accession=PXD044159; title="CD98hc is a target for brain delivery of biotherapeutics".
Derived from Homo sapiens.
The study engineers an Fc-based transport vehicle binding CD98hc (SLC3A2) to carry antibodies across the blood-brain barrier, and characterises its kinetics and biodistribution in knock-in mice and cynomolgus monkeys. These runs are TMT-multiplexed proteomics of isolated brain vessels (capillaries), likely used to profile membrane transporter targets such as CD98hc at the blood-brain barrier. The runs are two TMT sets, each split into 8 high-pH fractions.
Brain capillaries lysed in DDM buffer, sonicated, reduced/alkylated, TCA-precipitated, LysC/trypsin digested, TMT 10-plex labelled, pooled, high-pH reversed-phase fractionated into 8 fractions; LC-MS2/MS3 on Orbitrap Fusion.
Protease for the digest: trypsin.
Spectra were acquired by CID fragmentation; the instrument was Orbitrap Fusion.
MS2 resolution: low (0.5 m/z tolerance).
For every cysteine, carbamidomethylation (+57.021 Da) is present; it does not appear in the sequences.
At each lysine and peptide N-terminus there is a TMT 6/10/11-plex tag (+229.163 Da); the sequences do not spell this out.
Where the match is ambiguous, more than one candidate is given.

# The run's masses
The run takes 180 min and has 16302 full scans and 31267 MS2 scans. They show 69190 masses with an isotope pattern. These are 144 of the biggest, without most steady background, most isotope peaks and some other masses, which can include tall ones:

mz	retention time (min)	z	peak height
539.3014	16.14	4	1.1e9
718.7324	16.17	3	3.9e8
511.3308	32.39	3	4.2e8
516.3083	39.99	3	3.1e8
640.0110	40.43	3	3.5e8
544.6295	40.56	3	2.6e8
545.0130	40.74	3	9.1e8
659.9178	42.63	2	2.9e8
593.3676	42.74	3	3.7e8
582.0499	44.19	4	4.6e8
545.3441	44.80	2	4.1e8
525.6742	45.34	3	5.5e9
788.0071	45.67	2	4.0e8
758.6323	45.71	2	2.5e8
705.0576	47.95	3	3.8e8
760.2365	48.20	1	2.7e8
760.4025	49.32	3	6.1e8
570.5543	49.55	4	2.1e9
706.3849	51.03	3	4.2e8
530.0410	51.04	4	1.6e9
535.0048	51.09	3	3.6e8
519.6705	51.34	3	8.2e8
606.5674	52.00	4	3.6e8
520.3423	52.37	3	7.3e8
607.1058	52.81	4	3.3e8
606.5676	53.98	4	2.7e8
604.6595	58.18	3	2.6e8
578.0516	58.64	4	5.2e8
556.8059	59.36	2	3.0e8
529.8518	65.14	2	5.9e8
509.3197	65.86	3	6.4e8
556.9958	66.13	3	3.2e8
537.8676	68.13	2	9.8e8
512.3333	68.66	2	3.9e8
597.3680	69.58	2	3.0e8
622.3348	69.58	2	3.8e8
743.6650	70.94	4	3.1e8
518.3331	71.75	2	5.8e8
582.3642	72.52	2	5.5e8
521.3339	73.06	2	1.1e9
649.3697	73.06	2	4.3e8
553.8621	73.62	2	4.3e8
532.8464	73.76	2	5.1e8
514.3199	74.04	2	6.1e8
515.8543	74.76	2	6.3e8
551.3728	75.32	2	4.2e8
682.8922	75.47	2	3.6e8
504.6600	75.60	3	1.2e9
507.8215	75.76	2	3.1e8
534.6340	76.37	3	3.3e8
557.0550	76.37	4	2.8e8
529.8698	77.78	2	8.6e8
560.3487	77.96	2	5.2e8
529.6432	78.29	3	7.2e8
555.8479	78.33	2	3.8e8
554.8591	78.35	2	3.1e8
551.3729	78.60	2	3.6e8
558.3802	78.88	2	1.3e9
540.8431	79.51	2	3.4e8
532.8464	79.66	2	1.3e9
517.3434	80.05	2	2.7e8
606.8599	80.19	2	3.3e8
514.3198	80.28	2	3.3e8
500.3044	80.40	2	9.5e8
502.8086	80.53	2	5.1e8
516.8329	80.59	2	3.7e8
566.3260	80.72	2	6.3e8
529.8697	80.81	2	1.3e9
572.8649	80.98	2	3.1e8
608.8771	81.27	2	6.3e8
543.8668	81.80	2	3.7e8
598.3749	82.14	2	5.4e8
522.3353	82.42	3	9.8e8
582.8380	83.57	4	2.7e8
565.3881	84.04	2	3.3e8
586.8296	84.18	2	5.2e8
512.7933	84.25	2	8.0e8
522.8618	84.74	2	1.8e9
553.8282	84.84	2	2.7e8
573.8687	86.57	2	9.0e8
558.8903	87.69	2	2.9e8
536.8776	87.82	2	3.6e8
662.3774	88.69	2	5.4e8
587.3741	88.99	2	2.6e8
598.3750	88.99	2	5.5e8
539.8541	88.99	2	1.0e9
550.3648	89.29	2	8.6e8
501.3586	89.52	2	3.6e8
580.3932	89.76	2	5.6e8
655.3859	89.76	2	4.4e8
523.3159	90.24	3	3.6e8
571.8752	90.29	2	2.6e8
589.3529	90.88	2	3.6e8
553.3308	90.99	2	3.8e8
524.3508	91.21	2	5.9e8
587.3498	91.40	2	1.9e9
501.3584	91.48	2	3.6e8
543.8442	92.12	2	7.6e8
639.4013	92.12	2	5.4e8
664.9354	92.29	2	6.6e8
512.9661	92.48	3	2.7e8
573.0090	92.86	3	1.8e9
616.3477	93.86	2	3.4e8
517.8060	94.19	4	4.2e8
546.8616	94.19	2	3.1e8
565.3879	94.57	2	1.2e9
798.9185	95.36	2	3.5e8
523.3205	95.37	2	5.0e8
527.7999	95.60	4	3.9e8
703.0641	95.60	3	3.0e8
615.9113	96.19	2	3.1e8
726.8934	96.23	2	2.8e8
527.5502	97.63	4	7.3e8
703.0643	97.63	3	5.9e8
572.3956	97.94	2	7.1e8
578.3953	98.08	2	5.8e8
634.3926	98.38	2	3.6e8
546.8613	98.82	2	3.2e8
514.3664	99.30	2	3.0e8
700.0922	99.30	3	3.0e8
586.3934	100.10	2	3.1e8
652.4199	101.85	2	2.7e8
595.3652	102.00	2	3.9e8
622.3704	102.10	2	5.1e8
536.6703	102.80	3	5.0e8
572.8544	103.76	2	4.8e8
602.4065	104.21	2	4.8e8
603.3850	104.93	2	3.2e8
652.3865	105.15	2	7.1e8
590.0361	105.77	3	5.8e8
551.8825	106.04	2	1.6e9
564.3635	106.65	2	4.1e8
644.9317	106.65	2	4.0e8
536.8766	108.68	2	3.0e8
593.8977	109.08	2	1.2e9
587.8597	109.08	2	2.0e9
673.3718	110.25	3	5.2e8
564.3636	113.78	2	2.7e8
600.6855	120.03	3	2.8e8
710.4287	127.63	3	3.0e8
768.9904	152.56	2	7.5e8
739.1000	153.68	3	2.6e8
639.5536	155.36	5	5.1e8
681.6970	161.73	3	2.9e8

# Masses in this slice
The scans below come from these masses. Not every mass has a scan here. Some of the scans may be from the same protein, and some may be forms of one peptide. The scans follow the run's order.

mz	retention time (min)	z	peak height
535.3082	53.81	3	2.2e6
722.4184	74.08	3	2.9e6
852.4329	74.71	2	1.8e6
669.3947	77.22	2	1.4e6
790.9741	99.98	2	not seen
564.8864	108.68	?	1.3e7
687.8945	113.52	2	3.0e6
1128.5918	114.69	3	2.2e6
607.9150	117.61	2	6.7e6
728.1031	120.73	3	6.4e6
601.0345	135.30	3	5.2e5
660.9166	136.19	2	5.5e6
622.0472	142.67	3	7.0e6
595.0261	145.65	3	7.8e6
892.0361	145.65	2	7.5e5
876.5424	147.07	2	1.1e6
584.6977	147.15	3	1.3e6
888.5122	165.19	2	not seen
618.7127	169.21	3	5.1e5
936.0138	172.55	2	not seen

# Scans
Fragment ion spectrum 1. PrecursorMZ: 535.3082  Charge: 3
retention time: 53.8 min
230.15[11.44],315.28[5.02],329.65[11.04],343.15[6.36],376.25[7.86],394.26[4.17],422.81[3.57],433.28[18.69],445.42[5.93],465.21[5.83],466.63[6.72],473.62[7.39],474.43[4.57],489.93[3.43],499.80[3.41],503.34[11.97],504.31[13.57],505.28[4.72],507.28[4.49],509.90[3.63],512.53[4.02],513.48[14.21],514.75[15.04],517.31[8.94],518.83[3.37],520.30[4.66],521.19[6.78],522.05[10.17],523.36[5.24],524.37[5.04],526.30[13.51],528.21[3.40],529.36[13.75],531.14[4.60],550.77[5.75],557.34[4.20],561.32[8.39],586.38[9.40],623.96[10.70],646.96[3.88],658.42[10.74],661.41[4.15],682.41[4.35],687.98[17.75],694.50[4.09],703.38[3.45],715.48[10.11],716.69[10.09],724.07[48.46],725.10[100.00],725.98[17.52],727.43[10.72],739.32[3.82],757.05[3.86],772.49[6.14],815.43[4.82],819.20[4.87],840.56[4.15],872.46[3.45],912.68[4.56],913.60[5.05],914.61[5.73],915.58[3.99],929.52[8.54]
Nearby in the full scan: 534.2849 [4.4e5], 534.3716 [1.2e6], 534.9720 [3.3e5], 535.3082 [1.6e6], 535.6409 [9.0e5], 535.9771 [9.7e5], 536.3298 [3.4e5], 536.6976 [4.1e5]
Best hit: YRPWGGPGAGK (secure, 99%)
Source protein: Protein phosphatase 1 regulatory subunit 3F (PPP1R3F, Q6ZSY5)
Peak labels:
329.65	y5^2
376.25	y1
433.28	y2
445.42	b5^2
504.31	y3
505.28	y3+i
513.48	b7-H2O^2
529.36	precursor-H2O^3
550.77	b8^2
561.32	y4
586.38	b9^2
658.42	y5
715.48	y6
772.49	y7
815.43	b4-NH3
872.46	b5-NH3

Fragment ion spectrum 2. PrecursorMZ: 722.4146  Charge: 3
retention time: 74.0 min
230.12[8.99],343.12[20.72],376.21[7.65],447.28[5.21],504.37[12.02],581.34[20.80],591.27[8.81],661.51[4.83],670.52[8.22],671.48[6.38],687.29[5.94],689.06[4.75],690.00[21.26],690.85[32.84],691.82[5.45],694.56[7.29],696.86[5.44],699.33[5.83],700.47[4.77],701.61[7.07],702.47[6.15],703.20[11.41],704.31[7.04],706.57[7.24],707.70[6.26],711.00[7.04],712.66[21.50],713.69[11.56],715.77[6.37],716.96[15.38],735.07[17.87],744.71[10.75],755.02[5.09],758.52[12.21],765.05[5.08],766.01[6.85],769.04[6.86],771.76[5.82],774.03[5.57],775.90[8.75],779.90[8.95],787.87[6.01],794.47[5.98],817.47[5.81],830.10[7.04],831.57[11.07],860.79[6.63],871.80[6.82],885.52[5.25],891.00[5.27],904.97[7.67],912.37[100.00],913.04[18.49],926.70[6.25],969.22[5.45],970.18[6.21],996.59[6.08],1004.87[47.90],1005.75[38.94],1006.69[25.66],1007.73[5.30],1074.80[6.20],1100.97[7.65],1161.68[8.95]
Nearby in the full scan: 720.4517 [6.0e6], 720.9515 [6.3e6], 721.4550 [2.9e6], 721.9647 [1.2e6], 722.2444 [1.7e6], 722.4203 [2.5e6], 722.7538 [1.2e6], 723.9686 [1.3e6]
Best hit: LPSR[Methyl]PPLPGSGGSQSGAK (probable, 85%)
Source protein: Protein phosphatase methylesterase 1 (PPME1, Q9Y570)
Peak labels:
343.12	b1
376.21	y1
447.28	y2
504.37	y3
581.34	y11^2
591.27	y4
735.07	y14^2
794.47	b5
831.57	b15^2
912.37	y17^2
1004.87	b7
1005.75	b7+i
1161.68	y11

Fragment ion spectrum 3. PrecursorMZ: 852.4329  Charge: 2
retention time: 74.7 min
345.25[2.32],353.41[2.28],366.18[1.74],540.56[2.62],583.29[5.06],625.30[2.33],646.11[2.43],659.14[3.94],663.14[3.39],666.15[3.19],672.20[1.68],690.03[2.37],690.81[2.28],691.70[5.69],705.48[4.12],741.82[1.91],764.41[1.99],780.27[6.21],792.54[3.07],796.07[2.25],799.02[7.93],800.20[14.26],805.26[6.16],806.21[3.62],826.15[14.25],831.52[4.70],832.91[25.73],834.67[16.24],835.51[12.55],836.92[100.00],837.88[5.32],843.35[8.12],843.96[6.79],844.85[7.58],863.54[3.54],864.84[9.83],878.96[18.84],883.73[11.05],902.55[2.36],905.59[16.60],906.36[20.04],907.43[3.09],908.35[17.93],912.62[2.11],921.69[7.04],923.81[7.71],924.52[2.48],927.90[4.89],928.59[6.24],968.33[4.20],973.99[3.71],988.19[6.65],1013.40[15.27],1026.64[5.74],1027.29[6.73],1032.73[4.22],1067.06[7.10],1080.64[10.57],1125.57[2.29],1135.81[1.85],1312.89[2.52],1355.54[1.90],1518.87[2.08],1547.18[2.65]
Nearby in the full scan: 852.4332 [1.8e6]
Best hit: no reliable match

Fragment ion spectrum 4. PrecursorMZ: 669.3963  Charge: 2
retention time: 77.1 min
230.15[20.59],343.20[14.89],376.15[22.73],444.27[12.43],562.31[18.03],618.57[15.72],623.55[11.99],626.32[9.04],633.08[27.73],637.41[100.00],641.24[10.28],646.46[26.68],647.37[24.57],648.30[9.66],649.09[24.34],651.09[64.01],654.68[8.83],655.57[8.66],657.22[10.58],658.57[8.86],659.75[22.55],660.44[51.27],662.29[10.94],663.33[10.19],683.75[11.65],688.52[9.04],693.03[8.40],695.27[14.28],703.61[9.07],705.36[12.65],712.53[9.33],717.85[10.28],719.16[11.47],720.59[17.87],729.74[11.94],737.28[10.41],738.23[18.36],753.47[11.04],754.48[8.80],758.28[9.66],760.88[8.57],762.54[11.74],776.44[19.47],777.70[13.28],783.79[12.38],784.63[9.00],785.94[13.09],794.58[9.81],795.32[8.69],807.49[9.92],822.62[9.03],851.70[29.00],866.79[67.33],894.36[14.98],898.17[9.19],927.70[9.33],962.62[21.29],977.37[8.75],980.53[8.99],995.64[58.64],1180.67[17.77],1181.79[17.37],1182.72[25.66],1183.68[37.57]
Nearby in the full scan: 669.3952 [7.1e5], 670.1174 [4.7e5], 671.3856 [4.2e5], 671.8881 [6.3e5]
Best hit: LTSSSAWK (secure, 99%)
Source protein: Transcription factor HIVEP2 (HIVEP2, P31629)
Peak labels:
343.20	b1
376.15	y1
444.27	b2
562.31	y2
660.44	precursor-H2O^2
705.36	b5
720.59	y4
776.44	b6
807.49	y5
894.36	y6
962.62	b7
995.64	y7

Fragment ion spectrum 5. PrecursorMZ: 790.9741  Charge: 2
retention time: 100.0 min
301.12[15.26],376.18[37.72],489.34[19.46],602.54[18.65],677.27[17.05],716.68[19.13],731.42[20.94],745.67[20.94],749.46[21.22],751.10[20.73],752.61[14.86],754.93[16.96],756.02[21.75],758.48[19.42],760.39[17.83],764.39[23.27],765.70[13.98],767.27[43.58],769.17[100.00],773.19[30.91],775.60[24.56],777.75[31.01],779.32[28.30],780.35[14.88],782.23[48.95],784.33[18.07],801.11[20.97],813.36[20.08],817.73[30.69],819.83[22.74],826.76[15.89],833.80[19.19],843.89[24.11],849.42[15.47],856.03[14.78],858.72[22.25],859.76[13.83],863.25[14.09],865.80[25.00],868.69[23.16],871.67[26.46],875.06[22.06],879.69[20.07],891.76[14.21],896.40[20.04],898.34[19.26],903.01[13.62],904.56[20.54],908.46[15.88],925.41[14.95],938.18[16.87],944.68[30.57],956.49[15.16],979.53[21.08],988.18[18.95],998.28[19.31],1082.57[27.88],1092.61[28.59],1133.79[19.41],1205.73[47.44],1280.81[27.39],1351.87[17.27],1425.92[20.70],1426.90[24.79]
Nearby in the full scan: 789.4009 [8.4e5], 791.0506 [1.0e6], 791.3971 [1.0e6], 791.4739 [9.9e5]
Best hit: AFTQSTNLIK (secure, 99%)
Source protein: Zinc finger protein 629 (ZNF629, Q9UEG4)
Peak labels:
301.12	b1
376.18	y1
489.34	y2
602.54	y3
677.27	b4
716.68	y4
764.39	b5
782.23	precursor-H2O^2
817.73	y5
904.56	y6
979.53	b7
1092.61	b8
1133.79	y8
1205.73	b9
1280.81	y9

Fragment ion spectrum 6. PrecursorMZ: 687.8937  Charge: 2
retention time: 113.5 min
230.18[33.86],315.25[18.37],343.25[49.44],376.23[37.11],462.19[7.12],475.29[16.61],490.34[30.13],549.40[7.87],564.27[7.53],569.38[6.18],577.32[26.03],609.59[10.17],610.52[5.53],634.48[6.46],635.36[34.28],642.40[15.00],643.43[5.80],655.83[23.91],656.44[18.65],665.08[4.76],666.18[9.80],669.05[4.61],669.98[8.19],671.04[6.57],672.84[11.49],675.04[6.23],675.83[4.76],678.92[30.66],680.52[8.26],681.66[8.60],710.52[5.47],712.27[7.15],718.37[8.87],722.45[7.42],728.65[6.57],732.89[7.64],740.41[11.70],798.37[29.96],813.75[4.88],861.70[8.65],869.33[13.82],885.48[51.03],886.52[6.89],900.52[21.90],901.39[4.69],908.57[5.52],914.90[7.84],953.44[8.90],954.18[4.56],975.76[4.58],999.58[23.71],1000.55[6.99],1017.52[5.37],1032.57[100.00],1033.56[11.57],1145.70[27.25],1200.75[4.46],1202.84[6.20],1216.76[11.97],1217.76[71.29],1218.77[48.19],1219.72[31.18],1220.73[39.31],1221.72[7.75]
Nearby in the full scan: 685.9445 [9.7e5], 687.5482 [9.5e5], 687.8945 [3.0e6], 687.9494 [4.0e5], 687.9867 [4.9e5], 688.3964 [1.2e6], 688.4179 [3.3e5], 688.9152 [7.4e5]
Best hit: LFSYCVK (secure, 99%)
Source protein: E3 ubiquitin-protein ligase UBR4 (UBR4, Q5T4S7)
Peak labels:
315.25	a1
343.25	b1
376.23	y1
462.19	a2
475.29	y2
490.34	b2
549.40	a3
577.32	b3
635.36	y3
678.92	precursor-H2O^2
722.45	b4-H2O
740.41	b4
798.37	y4
885.48	y5
886.52	y5+i
900.52	b5
901.39	b5+i
999.58	b6
1000.55	b6+i
1032.57	y6
1033.56	y6+i

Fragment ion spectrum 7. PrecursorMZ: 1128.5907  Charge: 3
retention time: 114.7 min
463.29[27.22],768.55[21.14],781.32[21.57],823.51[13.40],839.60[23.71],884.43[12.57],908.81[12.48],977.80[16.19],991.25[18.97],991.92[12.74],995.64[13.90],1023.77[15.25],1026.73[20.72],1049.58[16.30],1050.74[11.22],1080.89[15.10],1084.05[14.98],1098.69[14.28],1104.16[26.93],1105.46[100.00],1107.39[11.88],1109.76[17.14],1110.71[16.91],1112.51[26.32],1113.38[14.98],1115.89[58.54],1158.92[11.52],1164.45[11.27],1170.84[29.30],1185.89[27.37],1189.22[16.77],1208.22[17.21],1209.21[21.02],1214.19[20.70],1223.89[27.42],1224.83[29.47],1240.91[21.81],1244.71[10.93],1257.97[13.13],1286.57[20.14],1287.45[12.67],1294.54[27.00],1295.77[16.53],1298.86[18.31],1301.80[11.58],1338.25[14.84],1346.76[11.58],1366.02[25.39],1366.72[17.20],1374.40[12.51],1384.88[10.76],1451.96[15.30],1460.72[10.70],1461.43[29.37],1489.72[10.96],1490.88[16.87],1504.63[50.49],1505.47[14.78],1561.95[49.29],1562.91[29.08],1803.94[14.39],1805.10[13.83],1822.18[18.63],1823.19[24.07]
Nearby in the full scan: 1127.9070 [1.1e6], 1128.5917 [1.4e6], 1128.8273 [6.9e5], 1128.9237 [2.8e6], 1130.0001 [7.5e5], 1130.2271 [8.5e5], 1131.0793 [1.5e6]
Best hit: VLAALAASSGSSSASSSSAPVAASSGQATTQSK at M+1 (probable, 85%)
Source protein: E3 ubiquitin-protein ligase UBR4 (UBR4, Q5T4S7)
Peak labels:
463.29	y2
768.55	b6
823.51	b17-H2O^2
839.60	b7
991.25	y19^2
995.64	b9-H2O
1026.73	y20^2
1049.58	y8
1050.74	y8+i
1080.89	b23^2
1158.92	b25-H2O^2
1185.89	y24^2
1223.89	y10
1244.71	b12
1294.54	y11
1384.88	b14-H2O
1451.96	b31-H2O^2
1460.72	b31^2
1489.72	b15
1504.63	b32^2
1561.95	y14
1562.91	y14+i
1803.94	b19-H2O
1805.10	b19-H2O+i

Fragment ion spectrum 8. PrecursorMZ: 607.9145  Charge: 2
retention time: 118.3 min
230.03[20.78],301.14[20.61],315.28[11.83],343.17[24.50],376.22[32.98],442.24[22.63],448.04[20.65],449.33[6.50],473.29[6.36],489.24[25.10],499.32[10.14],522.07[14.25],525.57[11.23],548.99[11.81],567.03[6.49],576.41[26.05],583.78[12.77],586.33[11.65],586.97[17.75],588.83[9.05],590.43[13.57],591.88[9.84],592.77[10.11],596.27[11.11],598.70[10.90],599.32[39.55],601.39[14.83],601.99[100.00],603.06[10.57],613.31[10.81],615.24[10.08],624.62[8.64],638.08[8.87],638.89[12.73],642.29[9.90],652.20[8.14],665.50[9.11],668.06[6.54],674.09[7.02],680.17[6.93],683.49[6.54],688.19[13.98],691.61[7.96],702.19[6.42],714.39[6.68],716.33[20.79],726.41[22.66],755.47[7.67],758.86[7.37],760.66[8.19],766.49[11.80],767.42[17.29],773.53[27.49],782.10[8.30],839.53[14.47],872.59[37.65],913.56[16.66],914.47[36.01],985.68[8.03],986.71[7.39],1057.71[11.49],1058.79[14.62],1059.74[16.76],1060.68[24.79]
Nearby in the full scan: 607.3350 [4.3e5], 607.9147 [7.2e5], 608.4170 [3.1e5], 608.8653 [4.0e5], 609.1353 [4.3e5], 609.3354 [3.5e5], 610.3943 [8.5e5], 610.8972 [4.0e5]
Best hit: LVGNILK (secure, 99%)
Source protein: Transcription factor HIVEP2 (HIVEP2, P31629)
Peak labels:
315.28	a1
343.17	b1
376.22	y1
442.24	b2
489.24	y2
499.32	b3
596.27	b4-NH3
599.32	precursor-H2O^2
613.31	b4
716.33	y4
726.41	b5
755.47	y5-H2O
773.53	y5
839.53	b6
872.59	y6

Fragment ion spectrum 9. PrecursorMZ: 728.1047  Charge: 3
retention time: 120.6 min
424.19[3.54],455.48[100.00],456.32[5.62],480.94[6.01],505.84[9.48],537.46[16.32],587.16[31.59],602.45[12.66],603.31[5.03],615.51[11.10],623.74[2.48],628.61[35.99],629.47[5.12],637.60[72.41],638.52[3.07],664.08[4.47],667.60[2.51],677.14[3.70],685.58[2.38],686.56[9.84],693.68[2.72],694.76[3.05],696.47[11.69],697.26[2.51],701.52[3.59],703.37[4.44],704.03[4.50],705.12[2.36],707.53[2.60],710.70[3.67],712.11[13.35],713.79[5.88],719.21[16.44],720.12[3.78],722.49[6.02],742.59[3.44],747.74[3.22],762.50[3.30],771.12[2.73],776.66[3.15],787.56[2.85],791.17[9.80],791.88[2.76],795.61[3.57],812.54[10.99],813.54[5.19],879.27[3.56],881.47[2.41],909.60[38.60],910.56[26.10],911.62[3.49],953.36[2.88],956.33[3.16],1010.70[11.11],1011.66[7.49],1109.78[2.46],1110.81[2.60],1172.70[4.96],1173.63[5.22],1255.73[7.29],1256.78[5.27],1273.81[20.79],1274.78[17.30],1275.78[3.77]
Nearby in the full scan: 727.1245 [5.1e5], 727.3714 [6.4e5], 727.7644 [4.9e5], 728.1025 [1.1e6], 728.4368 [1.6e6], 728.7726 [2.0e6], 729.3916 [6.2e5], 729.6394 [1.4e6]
Best hit: GHP[Oxidation]GPP[Oxidation]GVLVTPPLP[Oxidation]LK (uncertain, 45%); alternatively GHPGP[Oxidation]P[Oxidation]GVLVTPPLP[Oxidation]LK (outside chance, 20%); alternatively GHP[Oxidation]GP[Oxidation]PGVLVTPPLP[Oxidation]LK (outside chance, 5%)
The site of the modification is ambiguous.
Source protein: Collagen alpha-4(IV) chain (COL4A4, P53420), if the peptide is right
Peak labels (first sequence):
455.48	y6^2
480.94	b8^2
505.84	y7^2
537.46	b9^2 or b3
587.16	b10^2
602.45	y3
603.31	y3+i
628.61	b11-H2O^2
637.60	b11^2
791.17	b14^2
812.54	y5
813.54	y5+i
909.60	y6
910.56	y6+i
1010.70	y7
1011.66	y7+i
1109.78	y8
1172.70	b10
1255.73	b11-H2O
1256.78	b11-H2O+i
1273.81	b11
1274.78	b11+i

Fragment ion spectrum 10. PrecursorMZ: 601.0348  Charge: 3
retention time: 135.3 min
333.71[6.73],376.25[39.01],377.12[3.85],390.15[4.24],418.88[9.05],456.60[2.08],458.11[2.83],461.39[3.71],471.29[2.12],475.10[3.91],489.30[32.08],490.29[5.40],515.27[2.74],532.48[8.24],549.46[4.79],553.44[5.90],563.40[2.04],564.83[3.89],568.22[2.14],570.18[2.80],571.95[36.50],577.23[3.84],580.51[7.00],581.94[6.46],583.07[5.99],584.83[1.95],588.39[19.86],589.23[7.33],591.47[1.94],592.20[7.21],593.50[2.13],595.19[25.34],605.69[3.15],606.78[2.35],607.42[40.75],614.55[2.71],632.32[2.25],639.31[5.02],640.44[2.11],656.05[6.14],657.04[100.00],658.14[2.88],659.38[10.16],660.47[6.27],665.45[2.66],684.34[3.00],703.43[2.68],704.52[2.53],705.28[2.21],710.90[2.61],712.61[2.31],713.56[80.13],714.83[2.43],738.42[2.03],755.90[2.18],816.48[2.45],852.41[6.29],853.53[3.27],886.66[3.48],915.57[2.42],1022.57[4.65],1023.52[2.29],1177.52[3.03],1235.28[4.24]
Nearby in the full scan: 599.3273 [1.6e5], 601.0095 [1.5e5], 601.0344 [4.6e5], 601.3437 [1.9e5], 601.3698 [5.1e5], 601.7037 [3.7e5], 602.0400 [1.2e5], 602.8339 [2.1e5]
Best hit: N[Deamidated]LEASAVIQGLVK (uncertain, 40%); alternatively N[Deamidated]LEASAVIQGVLK (outside chance, 5%)
Two adjacent residues could be the other way round.
Source protein: WD repeat-containing protein 75 (WDR75, Q8IWA0), if the peptide is right
Peak labels (first sequence):
376.25	y1
377.12	y1+i
571.95	y9^2
588.39	y3
589.23	y3+i
595.19	precursor-H2O^3
607.42	b10^2
713.56	b12^2
816.48	b6
886.66	y6
915.57	b7

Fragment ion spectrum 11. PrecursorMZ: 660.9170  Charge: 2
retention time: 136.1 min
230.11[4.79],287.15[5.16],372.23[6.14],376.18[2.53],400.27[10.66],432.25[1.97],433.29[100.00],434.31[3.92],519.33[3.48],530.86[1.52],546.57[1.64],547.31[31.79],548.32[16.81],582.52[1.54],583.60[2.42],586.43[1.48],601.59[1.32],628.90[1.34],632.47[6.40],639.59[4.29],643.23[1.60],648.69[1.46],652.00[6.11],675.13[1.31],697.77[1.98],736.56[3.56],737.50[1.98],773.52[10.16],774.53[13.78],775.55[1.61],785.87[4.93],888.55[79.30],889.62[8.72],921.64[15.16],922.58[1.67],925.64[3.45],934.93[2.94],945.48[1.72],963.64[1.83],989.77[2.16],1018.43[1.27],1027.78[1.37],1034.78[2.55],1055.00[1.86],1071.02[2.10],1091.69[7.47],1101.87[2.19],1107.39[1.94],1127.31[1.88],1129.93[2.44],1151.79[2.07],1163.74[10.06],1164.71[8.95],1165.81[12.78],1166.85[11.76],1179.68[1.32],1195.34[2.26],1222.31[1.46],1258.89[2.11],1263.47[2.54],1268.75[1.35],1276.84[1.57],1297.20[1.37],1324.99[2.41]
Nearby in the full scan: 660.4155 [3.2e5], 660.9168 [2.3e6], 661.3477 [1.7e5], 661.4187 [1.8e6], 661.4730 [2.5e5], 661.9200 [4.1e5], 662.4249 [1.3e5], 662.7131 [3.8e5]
Best hit: GLFIIDGK (secure, 99%)
Source protein: Peroxiredoxin-2 (PRDX2, P32119)
Peak labels:
287.15	b1
372.23	a2
376.18	y1
400.27	b2
433.29	y2
434.31	y2+i
519.33	a3
547.31	b3
548.32	y3
632.47	a4
652.00	precursor-H2O^2
773.52	b5
774.53	y5
775.55	y5+i
888.55	b6
889.62	b6+i
921.64	y6
922.58	y6+i
1034.78	y7

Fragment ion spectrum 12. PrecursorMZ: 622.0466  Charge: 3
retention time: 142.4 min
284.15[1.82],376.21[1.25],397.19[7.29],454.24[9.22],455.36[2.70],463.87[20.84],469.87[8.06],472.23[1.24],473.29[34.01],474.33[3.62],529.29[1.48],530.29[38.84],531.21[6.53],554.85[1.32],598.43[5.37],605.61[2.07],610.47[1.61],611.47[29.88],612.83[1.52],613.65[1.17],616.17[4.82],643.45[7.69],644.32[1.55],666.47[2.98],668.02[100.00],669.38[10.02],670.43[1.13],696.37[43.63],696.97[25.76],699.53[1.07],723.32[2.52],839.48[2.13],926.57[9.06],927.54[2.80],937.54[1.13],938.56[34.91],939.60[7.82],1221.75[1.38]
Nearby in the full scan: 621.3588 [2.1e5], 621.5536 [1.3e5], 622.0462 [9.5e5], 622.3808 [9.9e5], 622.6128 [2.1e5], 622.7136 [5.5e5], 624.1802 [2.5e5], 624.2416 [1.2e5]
Best hit: GVP[Oxidation]GLP[Oxidation]GVP[Oxidation]GLLGPK (favoured, 70%)
Source protein: Collagen alpha-1(VIII) chain (COL8A1, P27658), if the peptide is right
Peak labels:
376.21	y1
463.87	y7^2
469.87	b8^2
473.29	y2
474.33	y2+i
530.29	y3
531.21	y3+i
598.43	y10^2
611.47	b11^2
616.17	precursor-H2O^3
643.45	y4
644.32	y4+i
668.02	b12^2
669.38	b5
670.43	b5+i
696.37	b13^2
839.48	b7
926.57	y7
927.54	y7+i
938.56	b8
939.60	b8+i
1221.75	b11

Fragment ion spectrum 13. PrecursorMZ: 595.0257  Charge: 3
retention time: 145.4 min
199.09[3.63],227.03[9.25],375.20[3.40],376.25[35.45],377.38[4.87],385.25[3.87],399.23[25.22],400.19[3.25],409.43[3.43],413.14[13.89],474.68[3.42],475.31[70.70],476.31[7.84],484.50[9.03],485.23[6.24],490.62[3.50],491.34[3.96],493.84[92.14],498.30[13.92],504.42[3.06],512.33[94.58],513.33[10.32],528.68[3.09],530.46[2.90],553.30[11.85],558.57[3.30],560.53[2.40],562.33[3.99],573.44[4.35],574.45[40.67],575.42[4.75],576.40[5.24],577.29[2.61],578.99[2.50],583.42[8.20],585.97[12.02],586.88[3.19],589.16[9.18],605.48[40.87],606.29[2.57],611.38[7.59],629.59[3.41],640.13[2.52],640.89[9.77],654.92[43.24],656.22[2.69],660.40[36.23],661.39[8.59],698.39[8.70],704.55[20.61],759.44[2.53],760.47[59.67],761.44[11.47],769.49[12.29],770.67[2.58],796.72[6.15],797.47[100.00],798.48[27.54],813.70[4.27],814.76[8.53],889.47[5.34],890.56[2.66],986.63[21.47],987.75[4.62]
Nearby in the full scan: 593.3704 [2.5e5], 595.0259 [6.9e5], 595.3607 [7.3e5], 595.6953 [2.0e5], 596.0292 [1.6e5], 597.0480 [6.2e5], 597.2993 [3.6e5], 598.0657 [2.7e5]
Best hit: GLLFHPEWVVK (secure, 99%)
Source protein: Transportin-2 (TNPO2, O14787)
Peak labels:
376.25	y1
377.38	y1+i
399.23	b5^2
475.31	y2
476.31	y2+i
493.84	y6^2
512.33	b7^2
553.30	y7-H2O^2
562.33	y7^2
574.45	y3
575.42	y3+i
589.16	precursor-H2O^3
605.48	b8^2
654.92	b9^2
660.40	b4
661.39	b4+i
704.55	b10^2
760.47	y4
761.44	y4+i
797.47	b5
798.48	b5+i
889.47	y5
890.56	y5+i
986.63	y6
987.75	y6+i

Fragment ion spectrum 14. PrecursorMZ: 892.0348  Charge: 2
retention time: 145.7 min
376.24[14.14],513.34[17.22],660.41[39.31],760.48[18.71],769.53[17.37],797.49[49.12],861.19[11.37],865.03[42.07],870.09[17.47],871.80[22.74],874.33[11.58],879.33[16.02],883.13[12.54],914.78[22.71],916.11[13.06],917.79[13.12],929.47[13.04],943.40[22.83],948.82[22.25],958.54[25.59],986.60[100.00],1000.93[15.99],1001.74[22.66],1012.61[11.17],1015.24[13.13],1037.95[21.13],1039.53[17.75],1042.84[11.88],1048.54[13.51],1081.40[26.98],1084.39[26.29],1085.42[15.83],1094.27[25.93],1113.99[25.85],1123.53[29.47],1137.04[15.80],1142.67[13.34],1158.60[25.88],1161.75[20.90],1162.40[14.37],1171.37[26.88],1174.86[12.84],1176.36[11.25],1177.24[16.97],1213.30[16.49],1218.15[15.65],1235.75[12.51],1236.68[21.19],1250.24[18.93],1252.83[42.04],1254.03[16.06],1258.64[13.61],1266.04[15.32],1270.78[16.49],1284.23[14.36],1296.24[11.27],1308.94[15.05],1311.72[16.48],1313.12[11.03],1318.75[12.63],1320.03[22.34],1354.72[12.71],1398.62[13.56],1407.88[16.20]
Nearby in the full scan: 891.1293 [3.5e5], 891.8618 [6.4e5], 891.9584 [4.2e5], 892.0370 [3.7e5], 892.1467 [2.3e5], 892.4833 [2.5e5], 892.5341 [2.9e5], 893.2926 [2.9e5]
The same neutral mass as scan 13, at another charge and at about the same time. The peaks in common include scan 13's b4, b5, y1, y4 and y6.
Best hit: GLLFHPEWVVK (secure, 99%)
Source protein: Transportin-2 (TNPO2, O14787)
Peak labels:
376.24	y1
513.34	b3
660.41	b4
760.48	y4
769.53	a5
797.49	b5
883.13	precursor-H2O^2
986.60	y6
1123.53	y7
1270.78	y8
1407.88	b10

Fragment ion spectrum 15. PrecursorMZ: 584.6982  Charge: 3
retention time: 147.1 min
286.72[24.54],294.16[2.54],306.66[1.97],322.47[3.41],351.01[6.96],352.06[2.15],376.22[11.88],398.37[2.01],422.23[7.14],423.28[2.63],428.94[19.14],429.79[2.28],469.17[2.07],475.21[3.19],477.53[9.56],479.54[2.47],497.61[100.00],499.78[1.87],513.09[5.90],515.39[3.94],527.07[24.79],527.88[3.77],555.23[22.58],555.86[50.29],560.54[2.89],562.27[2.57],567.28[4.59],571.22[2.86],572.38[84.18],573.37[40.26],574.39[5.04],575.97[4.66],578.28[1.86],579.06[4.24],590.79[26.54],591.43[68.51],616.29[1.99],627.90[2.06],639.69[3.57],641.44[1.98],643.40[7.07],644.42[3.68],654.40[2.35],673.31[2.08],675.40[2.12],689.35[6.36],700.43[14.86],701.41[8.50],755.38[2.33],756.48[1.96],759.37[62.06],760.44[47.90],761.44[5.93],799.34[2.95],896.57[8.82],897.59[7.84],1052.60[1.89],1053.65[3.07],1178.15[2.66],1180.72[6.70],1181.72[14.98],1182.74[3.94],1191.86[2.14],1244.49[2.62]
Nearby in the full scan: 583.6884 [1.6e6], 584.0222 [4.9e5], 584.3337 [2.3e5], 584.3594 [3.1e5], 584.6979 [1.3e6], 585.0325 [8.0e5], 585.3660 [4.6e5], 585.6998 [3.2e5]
Best hit: LTAPFPPVGAPVK (secure, 99%)
Source protein: Collagen alpha-1(VIII) chain (COL8A1, P27658)
Peak labels:
286.72	y3^2
376.22	y1
428.94	b6^2
477.53	b7^2
497.61	y8^2
515.39	b3
527.07	b8^2
555.23	b9^2
572.38	y3
573.37	y3+i
590.79	b10^2
643.40	y4
644.42	y4+i
700.43	y5
701.41	y5+i
759.37	b5
896.57	y7
1052.60	b8
1180.72	b10

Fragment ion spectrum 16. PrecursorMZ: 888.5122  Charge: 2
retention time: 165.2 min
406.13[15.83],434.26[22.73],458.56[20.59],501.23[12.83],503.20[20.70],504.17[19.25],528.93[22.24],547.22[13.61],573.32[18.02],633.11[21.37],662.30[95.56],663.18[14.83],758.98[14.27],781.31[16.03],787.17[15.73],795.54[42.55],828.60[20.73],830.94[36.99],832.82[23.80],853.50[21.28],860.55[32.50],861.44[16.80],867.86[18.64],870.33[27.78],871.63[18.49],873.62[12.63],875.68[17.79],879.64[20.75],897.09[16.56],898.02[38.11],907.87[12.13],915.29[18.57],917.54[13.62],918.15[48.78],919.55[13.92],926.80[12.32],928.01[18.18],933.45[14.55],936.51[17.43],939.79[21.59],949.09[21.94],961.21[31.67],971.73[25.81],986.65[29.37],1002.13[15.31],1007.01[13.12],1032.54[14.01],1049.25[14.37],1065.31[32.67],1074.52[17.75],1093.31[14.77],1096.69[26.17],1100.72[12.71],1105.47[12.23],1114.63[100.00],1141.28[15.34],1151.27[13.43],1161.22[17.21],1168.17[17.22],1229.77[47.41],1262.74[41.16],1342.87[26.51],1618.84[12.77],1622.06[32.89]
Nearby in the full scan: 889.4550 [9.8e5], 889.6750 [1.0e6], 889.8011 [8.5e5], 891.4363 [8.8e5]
Best hit: GFLDQASGSAVLLLR (secure, 99%)
Source protein: Collagen alpha-1(VIII) chain (COL8A1, P27658)
Peak labels:
434.26	b2
458.56	y9^2
662.30	b4
663.18	b4+i
828.60	y8
879.64	precursor-H2O^2
986.65	y10
1074.52	b9-H2O
1096.69	y11-H2O
1114.63	y11
1229.77	y12
1262.74	b11
1342.87	y13

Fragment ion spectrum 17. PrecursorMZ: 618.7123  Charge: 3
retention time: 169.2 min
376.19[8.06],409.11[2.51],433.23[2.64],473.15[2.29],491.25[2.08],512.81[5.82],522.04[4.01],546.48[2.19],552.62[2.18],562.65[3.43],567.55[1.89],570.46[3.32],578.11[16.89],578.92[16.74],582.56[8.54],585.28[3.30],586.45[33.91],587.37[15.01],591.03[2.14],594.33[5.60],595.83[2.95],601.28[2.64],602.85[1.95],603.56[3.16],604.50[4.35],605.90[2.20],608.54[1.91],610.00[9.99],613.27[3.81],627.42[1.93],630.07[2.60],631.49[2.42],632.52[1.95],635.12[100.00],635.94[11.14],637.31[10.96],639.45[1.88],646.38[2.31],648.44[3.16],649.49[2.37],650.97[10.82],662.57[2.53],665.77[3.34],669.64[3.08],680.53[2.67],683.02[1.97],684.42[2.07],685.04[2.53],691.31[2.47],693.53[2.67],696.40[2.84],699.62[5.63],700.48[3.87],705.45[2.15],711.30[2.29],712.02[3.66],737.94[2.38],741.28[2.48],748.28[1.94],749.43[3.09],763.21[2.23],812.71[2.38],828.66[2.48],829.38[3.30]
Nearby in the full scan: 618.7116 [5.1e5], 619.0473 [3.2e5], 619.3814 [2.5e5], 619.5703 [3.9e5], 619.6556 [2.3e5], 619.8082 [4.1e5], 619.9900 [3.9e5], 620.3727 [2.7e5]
Best hit: unknown

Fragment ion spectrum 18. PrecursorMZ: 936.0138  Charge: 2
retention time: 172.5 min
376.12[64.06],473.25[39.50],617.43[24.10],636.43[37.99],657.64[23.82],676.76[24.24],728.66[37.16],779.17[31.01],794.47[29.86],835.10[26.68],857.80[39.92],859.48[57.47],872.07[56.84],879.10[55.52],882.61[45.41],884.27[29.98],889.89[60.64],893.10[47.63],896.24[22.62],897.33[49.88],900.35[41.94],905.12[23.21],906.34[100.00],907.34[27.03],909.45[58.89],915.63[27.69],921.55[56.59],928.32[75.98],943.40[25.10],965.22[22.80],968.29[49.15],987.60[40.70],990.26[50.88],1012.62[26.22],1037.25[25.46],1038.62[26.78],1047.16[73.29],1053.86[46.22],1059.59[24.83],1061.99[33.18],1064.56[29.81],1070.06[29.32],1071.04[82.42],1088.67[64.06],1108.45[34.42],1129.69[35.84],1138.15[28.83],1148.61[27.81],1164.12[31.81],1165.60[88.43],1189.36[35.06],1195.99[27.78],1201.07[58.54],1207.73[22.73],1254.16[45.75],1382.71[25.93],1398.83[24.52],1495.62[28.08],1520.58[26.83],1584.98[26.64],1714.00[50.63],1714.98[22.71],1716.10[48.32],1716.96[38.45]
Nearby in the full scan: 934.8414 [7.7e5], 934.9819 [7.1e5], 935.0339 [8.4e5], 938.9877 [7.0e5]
Best hit: GGELCLSMASFLK (secure, 99%)
Source protein: Acyl-coenzyme A thioesterase 1 (ACOT1, Q86TX2) (or a close relative)
Peak labels:
376.12	y1
473.25	b3
636.43	y3
794.47	y5
859.48	b6
1012.62	y7
1059.59	b8-H2O
1148.61	b9
1382.71	b11
1398.83	y10
1495.62	b12
1584.98	y12

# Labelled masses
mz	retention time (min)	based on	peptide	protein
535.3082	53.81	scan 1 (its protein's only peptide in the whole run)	YRPWGGPGAGK	PPP1R3F (rests on one peptide)
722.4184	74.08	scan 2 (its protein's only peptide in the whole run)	LPSR[Methyl]PPLPGSGGSQSGAK	PPME1 (rests on one peptide)
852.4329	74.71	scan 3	not assigned	-
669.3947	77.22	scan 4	LTSSSAWK	HIVEP2
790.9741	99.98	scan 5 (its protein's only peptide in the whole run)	AFTQSTNLIK	ZNF629 (rests on one peptide)
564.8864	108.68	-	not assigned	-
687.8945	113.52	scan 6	LFSYCVK	UBR4
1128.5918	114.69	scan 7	VLAALAASSGSSSASSSSAPVAASSGQATTQSK at M+1	UBR4
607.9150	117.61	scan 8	LVGNILK	HIVEP2
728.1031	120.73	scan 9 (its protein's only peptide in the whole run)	GHP[Oxidation]GPP[Oxidation]GVLVTPPLP[Oxidation]LK (only a guess)	COL4A4, if the peptide is right (rests on one peptide)
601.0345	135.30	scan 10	N[Deamidated]LEASAVIQGLVK (only a guess)	WDR75, if the peptide is right
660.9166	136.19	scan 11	GLFIIDGK	PRDX2
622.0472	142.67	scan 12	GVP[Oxidation]GLP[Oxidation]GVP[Oxidation]GLLGPK (uncertain)	COL8A1, if the peptide is right
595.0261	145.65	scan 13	GLLFHPEWVVK	TNPO2
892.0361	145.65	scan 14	GLLFHPEWVVK	TNPO2
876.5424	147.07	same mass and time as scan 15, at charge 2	LTAPFPPVGAPVK	COL8A1
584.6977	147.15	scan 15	LTAPFPPVGAPVK	COL8A1
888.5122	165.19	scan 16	GFLDQASGSAVLLLR	COL8A1
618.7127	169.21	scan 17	not assigned	-
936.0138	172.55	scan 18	GGELCLSMASFLK	ACOT1 (or a close relative)

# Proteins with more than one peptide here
- Scans 4 and 8: 2 peptides of Transcription factor HIVEP2 (HIVEP2, P31629). These scans cover residues 1718-1725 and 1746-1752 of its 2446 residues.
- Scans 6 and 7: 2 peptides of E3 ubiquitin-protein ligase UBR4 (UBR4, Q5T4S7). These scans cover residues 3332-3364 and 4511-4517 of its 5183 residues.
- Scans 15 and 16: 2 peptides of Collagen alpha-1(VIII) chain (COL8A1, P27658). These scans cover residues 622-634 and 695-709 of its 744 residues. Scan 12 may belong here too.